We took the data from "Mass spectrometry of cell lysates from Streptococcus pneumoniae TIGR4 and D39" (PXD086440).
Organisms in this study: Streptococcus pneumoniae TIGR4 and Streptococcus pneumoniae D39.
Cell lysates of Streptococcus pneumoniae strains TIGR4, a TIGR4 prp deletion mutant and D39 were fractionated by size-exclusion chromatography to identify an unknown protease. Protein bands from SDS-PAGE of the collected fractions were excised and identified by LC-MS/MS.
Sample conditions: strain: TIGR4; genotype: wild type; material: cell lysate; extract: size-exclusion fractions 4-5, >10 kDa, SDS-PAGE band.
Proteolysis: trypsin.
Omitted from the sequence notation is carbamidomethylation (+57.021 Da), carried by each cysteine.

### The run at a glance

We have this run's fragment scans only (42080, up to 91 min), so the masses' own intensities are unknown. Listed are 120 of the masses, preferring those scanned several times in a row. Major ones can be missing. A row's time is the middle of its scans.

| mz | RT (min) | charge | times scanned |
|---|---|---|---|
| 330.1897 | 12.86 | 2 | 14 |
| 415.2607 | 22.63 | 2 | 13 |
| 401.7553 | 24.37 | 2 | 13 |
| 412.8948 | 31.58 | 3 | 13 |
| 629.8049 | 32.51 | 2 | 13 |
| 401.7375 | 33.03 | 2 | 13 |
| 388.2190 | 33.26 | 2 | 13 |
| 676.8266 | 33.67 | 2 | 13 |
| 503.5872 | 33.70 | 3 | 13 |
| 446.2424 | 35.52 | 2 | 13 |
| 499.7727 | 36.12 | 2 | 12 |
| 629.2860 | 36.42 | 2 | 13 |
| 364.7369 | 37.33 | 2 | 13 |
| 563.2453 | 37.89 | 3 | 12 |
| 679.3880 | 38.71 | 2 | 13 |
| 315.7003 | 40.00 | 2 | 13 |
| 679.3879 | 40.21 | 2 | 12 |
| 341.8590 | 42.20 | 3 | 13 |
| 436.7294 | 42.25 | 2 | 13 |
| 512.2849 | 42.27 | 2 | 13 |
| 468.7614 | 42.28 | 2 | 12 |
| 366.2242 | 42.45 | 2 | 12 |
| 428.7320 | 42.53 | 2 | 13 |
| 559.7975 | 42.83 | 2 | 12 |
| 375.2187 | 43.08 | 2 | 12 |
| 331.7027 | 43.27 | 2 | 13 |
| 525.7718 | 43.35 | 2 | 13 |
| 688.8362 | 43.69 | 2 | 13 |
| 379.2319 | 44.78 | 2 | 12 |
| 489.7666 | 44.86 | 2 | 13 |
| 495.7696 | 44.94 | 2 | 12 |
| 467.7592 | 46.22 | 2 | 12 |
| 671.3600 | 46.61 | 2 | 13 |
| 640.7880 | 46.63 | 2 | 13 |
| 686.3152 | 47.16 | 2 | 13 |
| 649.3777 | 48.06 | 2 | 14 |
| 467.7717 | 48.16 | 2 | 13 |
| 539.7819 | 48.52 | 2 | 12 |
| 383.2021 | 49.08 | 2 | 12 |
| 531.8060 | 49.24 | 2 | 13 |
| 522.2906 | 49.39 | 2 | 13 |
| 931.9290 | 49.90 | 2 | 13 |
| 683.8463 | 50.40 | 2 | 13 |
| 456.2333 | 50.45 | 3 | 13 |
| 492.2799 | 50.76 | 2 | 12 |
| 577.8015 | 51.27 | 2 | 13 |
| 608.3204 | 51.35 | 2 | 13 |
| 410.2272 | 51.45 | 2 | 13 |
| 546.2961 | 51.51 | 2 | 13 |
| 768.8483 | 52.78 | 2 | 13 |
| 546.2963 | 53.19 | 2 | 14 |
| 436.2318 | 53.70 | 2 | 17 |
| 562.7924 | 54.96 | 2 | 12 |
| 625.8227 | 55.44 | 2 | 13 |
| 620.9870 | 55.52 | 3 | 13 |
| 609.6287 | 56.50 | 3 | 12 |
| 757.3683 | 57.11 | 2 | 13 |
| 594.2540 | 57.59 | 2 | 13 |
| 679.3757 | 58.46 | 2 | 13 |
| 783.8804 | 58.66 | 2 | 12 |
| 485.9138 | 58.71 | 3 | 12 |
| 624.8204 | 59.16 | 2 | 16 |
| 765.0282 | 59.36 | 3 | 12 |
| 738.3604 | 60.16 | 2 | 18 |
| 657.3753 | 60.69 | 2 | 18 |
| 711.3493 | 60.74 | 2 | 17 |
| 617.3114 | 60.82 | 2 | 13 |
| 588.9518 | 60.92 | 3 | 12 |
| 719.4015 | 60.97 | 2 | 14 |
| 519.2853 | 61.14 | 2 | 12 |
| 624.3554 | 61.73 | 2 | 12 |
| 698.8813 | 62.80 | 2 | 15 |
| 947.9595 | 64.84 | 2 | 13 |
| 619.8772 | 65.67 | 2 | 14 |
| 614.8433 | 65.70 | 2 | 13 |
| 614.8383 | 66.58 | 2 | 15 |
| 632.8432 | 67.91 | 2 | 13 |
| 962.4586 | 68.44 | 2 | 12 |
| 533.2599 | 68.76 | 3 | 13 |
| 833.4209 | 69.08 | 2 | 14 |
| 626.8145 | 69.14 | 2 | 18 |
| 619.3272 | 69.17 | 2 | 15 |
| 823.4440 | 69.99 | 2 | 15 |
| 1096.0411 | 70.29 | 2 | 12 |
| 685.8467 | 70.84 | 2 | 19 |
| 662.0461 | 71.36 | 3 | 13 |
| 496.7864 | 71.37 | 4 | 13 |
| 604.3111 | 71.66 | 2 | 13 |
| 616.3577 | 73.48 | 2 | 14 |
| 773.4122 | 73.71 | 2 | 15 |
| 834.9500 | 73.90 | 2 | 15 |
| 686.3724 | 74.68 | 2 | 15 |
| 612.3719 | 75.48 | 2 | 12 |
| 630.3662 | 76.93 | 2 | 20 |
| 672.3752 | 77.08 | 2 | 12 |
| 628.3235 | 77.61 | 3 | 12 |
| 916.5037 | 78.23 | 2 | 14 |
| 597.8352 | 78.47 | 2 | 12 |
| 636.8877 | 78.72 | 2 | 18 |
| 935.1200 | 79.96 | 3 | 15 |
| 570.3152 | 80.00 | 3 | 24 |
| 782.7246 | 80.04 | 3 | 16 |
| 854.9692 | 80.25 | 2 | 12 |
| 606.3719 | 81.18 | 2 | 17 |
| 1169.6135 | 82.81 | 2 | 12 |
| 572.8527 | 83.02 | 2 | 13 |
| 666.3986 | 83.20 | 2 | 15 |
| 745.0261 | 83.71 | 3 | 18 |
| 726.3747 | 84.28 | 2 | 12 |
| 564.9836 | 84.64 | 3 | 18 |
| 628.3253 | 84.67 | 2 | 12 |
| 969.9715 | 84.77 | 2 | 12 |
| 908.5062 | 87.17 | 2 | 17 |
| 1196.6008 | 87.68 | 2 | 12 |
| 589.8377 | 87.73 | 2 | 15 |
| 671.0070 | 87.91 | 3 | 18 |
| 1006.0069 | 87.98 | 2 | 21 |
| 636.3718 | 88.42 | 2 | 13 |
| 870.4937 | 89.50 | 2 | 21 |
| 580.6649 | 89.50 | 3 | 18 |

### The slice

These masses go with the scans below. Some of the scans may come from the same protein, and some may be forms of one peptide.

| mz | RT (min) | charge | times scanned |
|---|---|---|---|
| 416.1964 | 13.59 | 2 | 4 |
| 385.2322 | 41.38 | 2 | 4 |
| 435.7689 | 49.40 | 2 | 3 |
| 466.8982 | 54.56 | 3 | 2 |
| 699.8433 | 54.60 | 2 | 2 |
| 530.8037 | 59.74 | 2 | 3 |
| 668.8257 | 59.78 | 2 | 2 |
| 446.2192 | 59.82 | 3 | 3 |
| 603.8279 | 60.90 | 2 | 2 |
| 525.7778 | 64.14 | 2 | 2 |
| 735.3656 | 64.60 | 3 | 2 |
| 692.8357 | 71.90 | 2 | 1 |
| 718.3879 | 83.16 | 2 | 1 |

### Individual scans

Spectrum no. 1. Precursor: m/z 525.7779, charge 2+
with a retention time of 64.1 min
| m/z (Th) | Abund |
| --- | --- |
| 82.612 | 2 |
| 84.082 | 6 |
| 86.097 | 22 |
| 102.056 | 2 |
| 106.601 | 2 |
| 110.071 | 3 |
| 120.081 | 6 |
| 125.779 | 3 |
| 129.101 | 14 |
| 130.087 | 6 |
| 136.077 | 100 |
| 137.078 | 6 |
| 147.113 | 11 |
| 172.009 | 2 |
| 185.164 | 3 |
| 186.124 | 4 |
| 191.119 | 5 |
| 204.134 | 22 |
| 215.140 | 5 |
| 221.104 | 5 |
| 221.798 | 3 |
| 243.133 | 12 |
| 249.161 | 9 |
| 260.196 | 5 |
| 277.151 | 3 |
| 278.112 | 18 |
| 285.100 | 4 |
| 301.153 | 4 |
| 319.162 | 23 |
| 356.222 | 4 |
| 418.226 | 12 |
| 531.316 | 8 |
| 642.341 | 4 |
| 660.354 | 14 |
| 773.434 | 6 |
Proposed peptide: GGYLELVDGK (firm)
Protein: N-acetylglucosamine-6-phosphate deacetylase (nagA, A0A0H2ZNU1)
Identified fragments:
- Imm-Y, 136.077
- y3, 319.162
- y2, 204.134
- Imm-L/I, 86.097
- b3, 278.112
- y6, 660.354
- y1-H2O, 129.101
- int. LE, 243.133
- y4, 418.226
- y1, 147.113
- y5, 531.316
- y1-NH3, 130.087
- Imm-K-NH3, 84.082
- y7, 773.434
- int. LE-CO, 215.140
- y6-H2O, 642.341
- y2-H2O, 186.124
- y3-H2O, 301.153
- Imm-E, 102.056

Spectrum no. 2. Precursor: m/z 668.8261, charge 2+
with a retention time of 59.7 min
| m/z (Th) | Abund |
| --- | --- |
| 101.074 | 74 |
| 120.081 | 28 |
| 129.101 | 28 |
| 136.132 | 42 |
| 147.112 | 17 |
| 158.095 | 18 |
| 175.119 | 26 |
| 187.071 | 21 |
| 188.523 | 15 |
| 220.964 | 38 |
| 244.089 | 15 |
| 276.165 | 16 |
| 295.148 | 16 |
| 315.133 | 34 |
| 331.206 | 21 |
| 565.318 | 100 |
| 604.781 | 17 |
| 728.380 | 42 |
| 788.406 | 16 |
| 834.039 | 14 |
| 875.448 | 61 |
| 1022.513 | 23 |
Proposed peptide: ADQFFYPHGVR (firm)
Protein: N-acetylglucosamine-6-phosphate deacetylase (nagA, A0A0H2ZNU1)
Identified fragments:
- y5, 565.318
- y7, 875.448
- y6, 728.380
- b3, 315.133
- Imm-F, 120.081
- y1, 175.119
- y8, 1022.513
- y3, 331.206
- b2, 187.071
- y1-NH3, 158.095

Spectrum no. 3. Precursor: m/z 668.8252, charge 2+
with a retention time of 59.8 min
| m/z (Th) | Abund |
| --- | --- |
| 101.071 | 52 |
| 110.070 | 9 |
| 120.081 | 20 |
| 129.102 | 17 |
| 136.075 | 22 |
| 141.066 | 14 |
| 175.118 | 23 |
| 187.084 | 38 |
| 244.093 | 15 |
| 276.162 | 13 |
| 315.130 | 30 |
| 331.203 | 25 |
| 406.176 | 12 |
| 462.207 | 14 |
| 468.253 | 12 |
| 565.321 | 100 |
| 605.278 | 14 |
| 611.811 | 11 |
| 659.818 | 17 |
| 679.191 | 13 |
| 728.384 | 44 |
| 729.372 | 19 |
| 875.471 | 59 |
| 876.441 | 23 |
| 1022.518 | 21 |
The same precursor as scan 2 and at about the same time. Shared peaks include that scan's b3, y1, y3, y5, y6 and y8.
Proposed peptide: ADQFFYPHGVR (firm)
Protein: N-acetylglucosamine-6-phosphate deacetylase (nagA, A0A0H2ZNU1)
Identified fragments:
- y5, 565.321
- Imm-Q, 101.071
- y6, 728.384
- b3, 315.130
- y3, 331.203
- y1, 175.118
- Imm-Y, 136.075
- y8, 1022.518
- Imm-F, 120.081
- precursor-H2O²⁺, 659.818
- int. DQ, 244.093
- b4, 462.207
- Imm-H, 110.070

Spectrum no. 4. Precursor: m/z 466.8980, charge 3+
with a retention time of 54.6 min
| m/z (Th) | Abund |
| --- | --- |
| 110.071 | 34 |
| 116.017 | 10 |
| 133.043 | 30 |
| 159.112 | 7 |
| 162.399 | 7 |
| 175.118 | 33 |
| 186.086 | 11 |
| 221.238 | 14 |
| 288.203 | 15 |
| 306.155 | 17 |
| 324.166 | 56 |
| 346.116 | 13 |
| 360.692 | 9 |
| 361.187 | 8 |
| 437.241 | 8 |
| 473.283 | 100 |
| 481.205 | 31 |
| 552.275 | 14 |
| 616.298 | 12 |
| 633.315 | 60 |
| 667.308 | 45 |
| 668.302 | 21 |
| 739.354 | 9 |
Proposed peptide: SVHIDDVCGQIR (firm)
Protein: N-acetylglucosamine-6-phosphate deacetylase (nagA, A0A0H2ZNU1)
Identified fragments:
- y4, 473.283
- y5, 633.315
- b3, 324.166
- b6, 667.308
- Imm-H, 110.071
- y1, 175.118
- int. HIDD, 481.205
- Imm-C(cam), 133.043
- b3-H2O, 306.155
- y2, 288.203
- b5, 552.275
- int. CGQ, 346.116
- y5-NH3, 616.298
- int. GQ, 186.086
- a2, 159.112

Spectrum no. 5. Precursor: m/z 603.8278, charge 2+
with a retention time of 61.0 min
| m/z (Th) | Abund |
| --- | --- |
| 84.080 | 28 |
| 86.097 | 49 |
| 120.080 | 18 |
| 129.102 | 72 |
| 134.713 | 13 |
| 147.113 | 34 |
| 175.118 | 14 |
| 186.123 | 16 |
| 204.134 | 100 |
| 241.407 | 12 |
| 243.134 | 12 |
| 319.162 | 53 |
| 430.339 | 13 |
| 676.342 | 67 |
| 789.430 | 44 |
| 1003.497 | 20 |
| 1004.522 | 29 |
Against scan 1, this peptide measures about 156.10 Da heavier. Shared peaks include that scan's y1, y2 and y3.
Proposed peptide: RGGYLELVDGK (firm)
Protein: N-acetylglucosamine-6-phosphate deacetylase (nagA, A0A0H2ZNU1)
Identified fragments:
- y2, 204.134
- y1-H2O, 129.102
- b6, 676.342
- y3, 319.162
- Imm-L/I, 86.097
- b7, 789.430
- y1, 147.113
- Imm-K-NH3, 84.080
- y2-H2O, 186.123
- int. LE, 243.134

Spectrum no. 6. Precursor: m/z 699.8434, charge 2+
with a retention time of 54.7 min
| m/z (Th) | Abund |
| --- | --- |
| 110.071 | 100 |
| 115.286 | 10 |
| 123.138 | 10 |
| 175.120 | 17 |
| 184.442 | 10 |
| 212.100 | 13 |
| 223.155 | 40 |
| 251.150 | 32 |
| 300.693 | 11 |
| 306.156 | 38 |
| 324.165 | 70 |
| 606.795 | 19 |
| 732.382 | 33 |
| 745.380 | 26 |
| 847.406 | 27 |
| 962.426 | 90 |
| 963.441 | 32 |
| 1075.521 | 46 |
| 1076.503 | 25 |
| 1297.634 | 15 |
Proposed peptide: SVHIDDVCGQIR (firm)
Protein: N-acetylglucosamine-6-phosphate deacetylase (nagA, A0A0H2ZNU1)
Identified fragments:
- Imm-H, 110.071
- y8, 962.426
- b3, 324.165
- y9, 1075.521
- int. HI-CO, 223.155
- b3-H2O, 306.156
- y6, 732.382
- int. HI, 251.150
- y7, 847.406
- y10²⁺, 606.795
- y1, 175.120

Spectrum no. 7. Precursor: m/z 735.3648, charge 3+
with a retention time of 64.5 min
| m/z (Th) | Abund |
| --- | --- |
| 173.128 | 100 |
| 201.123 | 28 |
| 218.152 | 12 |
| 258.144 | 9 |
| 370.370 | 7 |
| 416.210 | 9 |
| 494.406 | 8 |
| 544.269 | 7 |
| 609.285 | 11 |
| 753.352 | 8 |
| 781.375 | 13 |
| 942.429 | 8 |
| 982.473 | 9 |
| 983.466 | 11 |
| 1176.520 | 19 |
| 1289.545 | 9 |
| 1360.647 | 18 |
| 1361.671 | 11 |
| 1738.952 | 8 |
Proposed peptide: TVTGEGVTVALGHSNATFDEAK (good)
Protein: N-acetylglucosamine-6-phosphate deacetylase (nagA, A0A0H2ZNU1)
Identified fragments:
- a2, 173.128
- b2, 201.123
- y11, 1176.520
- y13, 1360.647
- y7, 781.375
- y2, 218.152
- y5, 609.285
- int. VTG, 258.144

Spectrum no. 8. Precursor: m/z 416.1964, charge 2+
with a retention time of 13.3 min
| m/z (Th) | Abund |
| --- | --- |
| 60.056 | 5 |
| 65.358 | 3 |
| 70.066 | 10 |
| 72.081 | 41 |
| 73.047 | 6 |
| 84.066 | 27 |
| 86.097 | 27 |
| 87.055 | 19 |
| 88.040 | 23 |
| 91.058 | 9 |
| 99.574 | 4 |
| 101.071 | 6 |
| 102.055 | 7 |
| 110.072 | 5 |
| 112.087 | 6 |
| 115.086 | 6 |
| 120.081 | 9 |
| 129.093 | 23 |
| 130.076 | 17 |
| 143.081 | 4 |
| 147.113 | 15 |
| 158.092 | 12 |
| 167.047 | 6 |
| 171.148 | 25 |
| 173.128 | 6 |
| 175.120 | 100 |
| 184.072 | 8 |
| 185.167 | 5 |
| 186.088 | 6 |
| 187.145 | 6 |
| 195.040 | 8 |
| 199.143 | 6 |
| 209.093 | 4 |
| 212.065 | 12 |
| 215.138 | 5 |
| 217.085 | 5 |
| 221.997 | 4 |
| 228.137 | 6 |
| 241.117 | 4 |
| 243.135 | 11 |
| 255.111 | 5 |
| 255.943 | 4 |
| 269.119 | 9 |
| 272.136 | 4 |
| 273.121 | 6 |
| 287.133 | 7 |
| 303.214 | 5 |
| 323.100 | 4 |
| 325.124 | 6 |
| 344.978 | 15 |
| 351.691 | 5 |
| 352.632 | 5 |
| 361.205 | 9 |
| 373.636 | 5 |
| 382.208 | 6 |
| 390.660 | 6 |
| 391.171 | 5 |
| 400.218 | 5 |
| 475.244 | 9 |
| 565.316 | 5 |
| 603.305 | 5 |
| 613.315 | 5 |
Proposed peptide: unidentified

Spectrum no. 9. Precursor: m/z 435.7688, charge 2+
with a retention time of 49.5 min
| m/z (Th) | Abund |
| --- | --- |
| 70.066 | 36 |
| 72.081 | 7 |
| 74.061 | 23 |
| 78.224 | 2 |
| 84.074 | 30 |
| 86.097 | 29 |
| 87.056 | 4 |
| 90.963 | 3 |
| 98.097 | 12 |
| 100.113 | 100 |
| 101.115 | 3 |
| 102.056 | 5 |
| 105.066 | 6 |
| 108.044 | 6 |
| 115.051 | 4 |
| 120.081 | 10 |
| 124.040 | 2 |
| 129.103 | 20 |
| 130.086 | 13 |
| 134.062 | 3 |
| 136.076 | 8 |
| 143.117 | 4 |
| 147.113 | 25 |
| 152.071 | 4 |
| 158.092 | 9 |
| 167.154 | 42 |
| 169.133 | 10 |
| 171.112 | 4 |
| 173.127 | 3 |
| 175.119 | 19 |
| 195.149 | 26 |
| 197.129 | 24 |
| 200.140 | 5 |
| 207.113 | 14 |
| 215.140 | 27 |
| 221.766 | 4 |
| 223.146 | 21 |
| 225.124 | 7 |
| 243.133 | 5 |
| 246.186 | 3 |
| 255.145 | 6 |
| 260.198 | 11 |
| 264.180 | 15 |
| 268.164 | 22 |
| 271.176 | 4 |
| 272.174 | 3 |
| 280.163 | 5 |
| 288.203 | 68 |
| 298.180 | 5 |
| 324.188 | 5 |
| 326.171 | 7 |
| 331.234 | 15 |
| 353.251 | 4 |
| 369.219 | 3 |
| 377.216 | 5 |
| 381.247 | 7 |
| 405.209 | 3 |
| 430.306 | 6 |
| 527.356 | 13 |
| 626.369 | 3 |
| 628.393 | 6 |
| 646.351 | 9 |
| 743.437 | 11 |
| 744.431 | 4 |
Proposed peptide: ELTPVAIK (firm)
Protein: Glutathione-disulfide reductase (gor, A0A0H2ZQK4)
Identified fragments:
- Imm-P, 70.066
- Imm-L/I, 86.097
- a2, 215.140
- y1, 147.113
- Imm-T, 74.061
- int. PVA, 268.164
- y1-H2O, 129.103
- y3, 331.234
- y5²⁺, 264.180
- y1-NH3, 130.086
- y5, 527.356
- y2, 260.198
- Imm-V, 72.081
- b2-H2O, 225.124
- b3-H2O, 326.171
- y4, 430.306
- y6, 628.393
- a1, 102.056
- b2, 243.133

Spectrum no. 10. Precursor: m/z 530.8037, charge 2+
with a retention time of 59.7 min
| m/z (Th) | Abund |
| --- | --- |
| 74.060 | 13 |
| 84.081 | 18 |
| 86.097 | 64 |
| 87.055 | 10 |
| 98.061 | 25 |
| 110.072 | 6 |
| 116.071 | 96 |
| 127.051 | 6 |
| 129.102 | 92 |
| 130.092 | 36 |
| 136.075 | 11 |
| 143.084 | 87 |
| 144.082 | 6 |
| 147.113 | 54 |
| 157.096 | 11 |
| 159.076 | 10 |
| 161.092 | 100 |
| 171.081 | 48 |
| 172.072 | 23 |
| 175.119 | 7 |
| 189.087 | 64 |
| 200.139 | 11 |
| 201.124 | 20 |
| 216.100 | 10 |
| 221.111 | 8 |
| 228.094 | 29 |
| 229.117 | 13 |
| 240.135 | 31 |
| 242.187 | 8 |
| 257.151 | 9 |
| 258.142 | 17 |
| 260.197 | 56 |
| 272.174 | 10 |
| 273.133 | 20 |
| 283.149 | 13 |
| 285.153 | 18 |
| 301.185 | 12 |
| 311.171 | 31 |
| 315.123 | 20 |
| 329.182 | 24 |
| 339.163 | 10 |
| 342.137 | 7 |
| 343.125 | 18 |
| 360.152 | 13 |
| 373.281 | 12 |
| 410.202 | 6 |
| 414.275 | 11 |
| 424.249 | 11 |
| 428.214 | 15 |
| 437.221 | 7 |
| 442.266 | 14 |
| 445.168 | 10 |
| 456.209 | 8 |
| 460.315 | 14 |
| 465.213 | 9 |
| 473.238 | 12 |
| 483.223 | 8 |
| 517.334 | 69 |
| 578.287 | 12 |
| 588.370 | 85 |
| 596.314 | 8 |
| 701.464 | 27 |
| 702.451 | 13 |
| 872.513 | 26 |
Proposed peptide: STGNLAGSILK (firm)
Protein: N-acetylglucosamine-6-phosphate deacetylase (nagA, A0A0H2ZNU1)
Identified fragments:
- a2, 161.092
- y1-H2O, 129.102
- y6, 588.370
- y5, 517.334
- b2, 189.087
- Imm-L/I, 86.097
- y2, 260.197
- y1, 147.113
- int. GSI-H2O, 240.135
- b3-H2O, 228.094
- y7, 701.464
- y9, 872.513
- int. LAGS, 329.182
- int. GN, 172.072
- int. SI, 201.124
- Imm-K-NH3, 84.081
- b4-NH3, 343.125
- int. GNL, 285.153
- int. GSI, 258.142
- y4, 460.315
- b4, 360.152
- Imm-T, 74.060
- b5, 473.238
- y3, 373.281
- int. TG, 159.076
- int. AGS, 216.100
- Imm-N, 87.055
- y2-H2O, 242.187
- b5-NH3, 456.209
- b4-H2O, 342.137

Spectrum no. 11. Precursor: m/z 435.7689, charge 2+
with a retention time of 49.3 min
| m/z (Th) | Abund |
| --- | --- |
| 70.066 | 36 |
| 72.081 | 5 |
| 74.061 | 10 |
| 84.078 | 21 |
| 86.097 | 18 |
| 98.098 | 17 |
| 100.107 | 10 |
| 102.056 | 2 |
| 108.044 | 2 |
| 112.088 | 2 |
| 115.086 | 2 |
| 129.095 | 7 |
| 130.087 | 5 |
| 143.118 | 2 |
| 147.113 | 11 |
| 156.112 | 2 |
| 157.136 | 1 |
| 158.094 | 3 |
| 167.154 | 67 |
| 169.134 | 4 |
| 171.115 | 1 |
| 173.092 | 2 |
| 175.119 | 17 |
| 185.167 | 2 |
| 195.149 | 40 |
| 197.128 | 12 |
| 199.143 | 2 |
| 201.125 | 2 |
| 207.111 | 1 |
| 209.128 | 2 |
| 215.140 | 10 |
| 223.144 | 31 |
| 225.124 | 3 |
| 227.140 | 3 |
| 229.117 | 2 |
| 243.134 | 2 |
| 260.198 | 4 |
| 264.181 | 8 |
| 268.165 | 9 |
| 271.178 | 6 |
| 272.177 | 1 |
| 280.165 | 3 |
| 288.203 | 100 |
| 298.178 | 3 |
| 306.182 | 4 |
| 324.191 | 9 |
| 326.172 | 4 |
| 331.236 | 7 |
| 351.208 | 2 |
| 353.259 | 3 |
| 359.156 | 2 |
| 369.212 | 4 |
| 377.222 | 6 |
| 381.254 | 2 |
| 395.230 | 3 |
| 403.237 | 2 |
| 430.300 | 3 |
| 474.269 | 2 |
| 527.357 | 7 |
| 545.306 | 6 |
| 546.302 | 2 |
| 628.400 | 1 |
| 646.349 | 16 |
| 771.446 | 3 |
Same precursor as scan 9 and at about the same time. The peaks in common include scan 9's b2, y1, y2, y3, y4, y5, y5²⁺ and y6.
Proposed peptide: ELTPVAIK (firm)
Protein: Glutathione-disulfide reductase (gor, A0A0H2ZQK4)
Identified fragments:
- Imm-P, 70.066
- Imm-L/I, 86.097
- y1, 147.113
- a2, 215.140
- Imm-T, 74.061
- int. PVA, 268.165
- y5²⁺, 264.181
- y3, 331.236
- y5, 527.357
- y1-NH3, 130.087
- Imm-V, 72.081
- b3-H2O, 326.172
- y2, 260.198
- int. TPVA, 369.212
- int. TPV-H2O, 280.165
- int. TPV, 298.178
- y4, 430.300
- b2-H2O, 225.124
- b2, 243.134
- a1, 102.056
- y6, 628.400

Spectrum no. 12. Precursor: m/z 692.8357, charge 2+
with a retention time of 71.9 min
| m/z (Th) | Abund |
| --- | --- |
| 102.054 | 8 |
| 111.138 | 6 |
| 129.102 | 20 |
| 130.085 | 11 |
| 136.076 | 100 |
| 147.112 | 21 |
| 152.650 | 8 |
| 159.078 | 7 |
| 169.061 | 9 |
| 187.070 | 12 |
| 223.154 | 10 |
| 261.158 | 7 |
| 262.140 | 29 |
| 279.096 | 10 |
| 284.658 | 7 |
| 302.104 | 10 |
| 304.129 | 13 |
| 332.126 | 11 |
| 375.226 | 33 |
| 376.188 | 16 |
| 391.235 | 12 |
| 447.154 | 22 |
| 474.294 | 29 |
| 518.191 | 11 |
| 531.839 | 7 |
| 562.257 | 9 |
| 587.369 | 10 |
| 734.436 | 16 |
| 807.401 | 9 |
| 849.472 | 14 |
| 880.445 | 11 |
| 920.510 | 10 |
Proposed peptide: EGYDADFIVLDK (firm)
Protein: N-acetylglucosamine-6-phosphate deacetylase (nagA, A0A0H2ZNU1)
Identified fragments:
- Imm-Y, 136.076
- y3, 375.226
- y4, 474.294
- y2, 262.140
- b4-H2O, 447.154
- y1, 147.112
- y1-H2O, 129.102
- int. DFI, 376.188
- y6, 734.436
- y7, 849.472
- b2, 187.070
- b3-H2O, 332.126
- y1-NH3, 130.085
- b5-H2O, 518.191
- y5, 587.369
- y8, 920.510
- int. YD, 279.096
- b2-H2O, 169.061
- a1, 102.054
- int. FI, 261.158
- a2, 159.078

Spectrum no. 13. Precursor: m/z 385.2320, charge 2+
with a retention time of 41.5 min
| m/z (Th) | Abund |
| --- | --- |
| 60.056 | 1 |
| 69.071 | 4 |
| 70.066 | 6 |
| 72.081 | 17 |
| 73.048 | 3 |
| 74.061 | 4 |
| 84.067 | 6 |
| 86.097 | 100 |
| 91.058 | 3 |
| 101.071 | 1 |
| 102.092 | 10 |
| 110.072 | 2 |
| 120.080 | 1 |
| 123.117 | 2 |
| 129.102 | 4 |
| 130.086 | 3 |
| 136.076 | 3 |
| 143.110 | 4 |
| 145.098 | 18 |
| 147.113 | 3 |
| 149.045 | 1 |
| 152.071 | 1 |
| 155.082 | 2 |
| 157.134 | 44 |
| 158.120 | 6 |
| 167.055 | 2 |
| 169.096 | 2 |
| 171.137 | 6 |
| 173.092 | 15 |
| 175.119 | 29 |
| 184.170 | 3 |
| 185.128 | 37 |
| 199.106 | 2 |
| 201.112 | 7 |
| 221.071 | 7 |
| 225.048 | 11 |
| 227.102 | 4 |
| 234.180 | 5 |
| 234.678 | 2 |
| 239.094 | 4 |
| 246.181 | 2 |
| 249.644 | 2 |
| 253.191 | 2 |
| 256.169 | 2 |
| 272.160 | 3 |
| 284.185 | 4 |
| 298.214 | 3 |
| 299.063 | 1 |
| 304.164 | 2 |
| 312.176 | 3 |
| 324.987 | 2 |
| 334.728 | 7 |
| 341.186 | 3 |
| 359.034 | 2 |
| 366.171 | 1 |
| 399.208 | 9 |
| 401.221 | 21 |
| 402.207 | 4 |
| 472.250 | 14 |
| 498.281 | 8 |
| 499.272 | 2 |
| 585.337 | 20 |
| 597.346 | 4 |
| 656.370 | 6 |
Proposed peptide: IALAPER (tentative) or IAIAPER (tentative)
These differ only by I and L, which have the same mass.
Protein: N-acetylglucosamine-6-phosphate deacetylase (nagA, A0A0H2ZNU1)
Identified fragments, taking the likeliest candidate:
- Imm-L/I, 86.097
- a2, 157.134
- b2, 185.128
- y1, 175.119
- y3, 401.221
- y5, 585.337
- y4, 472.250
- Imm-P, 70.066
- y6, 656.370
- int. PE, 227.102
- b3, 298.214
- y2, 304.164
- int. PE-CO, 199.106
- int. AP, 169.096

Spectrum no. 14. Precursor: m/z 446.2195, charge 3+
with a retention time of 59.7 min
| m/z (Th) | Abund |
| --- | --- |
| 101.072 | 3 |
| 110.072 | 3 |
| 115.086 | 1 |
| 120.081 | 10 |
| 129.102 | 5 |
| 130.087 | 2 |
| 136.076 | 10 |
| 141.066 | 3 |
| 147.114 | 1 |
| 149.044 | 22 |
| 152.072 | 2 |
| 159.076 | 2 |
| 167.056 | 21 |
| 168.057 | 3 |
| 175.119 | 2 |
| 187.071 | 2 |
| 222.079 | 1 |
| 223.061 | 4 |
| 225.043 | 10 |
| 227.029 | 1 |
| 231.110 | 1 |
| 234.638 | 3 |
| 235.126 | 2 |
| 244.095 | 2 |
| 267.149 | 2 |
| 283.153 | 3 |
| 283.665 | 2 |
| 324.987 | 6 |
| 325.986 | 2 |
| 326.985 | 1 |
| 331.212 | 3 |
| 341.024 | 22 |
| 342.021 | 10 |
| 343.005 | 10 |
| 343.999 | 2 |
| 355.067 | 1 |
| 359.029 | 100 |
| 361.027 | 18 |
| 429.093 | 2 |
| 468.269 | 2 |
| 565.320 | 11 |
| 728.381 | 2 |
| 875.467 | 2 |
The same neutral mass as scan 3, in a different charge state and at about the same time. Shared peaks include scan 3's y1, y3, y5 and y6.
Proposed peptide: ADQFFYPHGVR (firm)
Protein: N-acetylglucosamine-6-phosphate deacetylase (nagA, A0A0H2ZNU1)
Identified fragments:
- y5, 565.320
- Imm-Y, 136.076
- Imm-F, 120.081
- y4²⁺, 234.638
- Imm-Q, 101.072
- y3, 331.212
- Imm-H, 110.072
- y4, 468.269
- y6, 728.381
- a2, 159.076
- b2, 187.071
- y1, 175.119

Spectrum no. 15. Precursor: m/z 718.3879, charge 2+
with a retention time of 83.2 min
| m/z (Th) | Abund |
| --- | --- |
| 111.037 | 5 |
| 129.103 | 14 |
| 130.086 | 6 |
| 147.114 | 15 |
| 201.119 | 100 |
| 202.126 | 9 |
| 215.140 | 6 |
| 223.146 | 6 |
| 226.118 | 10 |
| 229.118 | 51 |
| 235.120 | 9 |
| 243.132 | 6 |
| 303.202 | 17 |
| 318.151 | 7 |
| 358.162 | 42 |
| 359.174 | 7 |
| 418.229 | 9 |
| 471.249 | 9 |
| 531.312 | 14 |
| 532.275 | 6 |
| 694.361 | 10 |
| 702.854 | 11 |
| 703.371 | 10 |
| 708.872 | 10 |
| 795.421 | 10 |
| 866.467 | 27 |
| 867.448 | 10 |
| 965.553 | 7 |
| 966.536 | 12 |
Proposed peptide: DLELVATYLDGVK (firm)
Protein: N-acetylglucosamine-6-phosphate deacetylase (nagA, A0A0H2ZNU1)
Identified fragments:
- b2, 229.118
- b3, 358.162
- y8, 866.467
- y3, 303.202
- y1, 147.114
- y1-H2O, 129.103
- y5, 531.312
- y7, 795.421
- y4, 418.229
- b4, 471.249
- int. LE, 243.132
- int. LE-CO, 215.140
- y1-NH3, 130.086

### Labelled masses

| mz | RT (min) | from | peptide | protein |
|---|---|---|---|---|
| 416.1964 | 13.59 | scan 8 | unknown | - |
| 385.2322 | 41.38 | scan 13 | IALAPER (I or L uncertain) | nagA |
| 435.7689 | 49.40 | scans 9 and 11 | ELTPVAIK | gor |
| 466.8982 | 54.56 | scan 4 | SVHIDDVCGQIR | nagA |
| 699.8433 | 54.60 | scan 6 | SVHIDDVCGQIR | nagA |
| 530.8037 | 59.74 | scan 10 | STGNLAGSILK | nagA |
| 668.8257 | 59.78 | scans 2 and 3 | ADQFFYPHGVR | nagA |
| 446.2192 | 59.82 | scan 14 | ADQFFYPHGVR | nagA |
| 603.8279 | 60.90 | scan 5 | RGGYLELVDGK | nagA |
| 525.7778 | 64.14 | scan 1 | GGYLELVDGK | nagA |
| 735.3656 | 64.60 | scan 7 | TVTGEGVTVALGHSNATFDEAK | nagA |
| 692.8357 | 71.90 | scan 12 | EGYDADFIVLDK | nagA |
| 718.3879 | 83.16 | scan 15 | DLELVATYLDGVK | nagA |

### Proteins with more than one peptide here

- Scans 1, 2, 3, 4, 5, 6, 7, 10, 12, 13, 14 and 15: 9 peptides of N-acetylglucosamine-6-phosphate deacetylase (nagA, A0A0H2ZNU1). These scans cover residues 7-28, 167-173, 182-203, 303-313 and 343-379 of its 383 residues.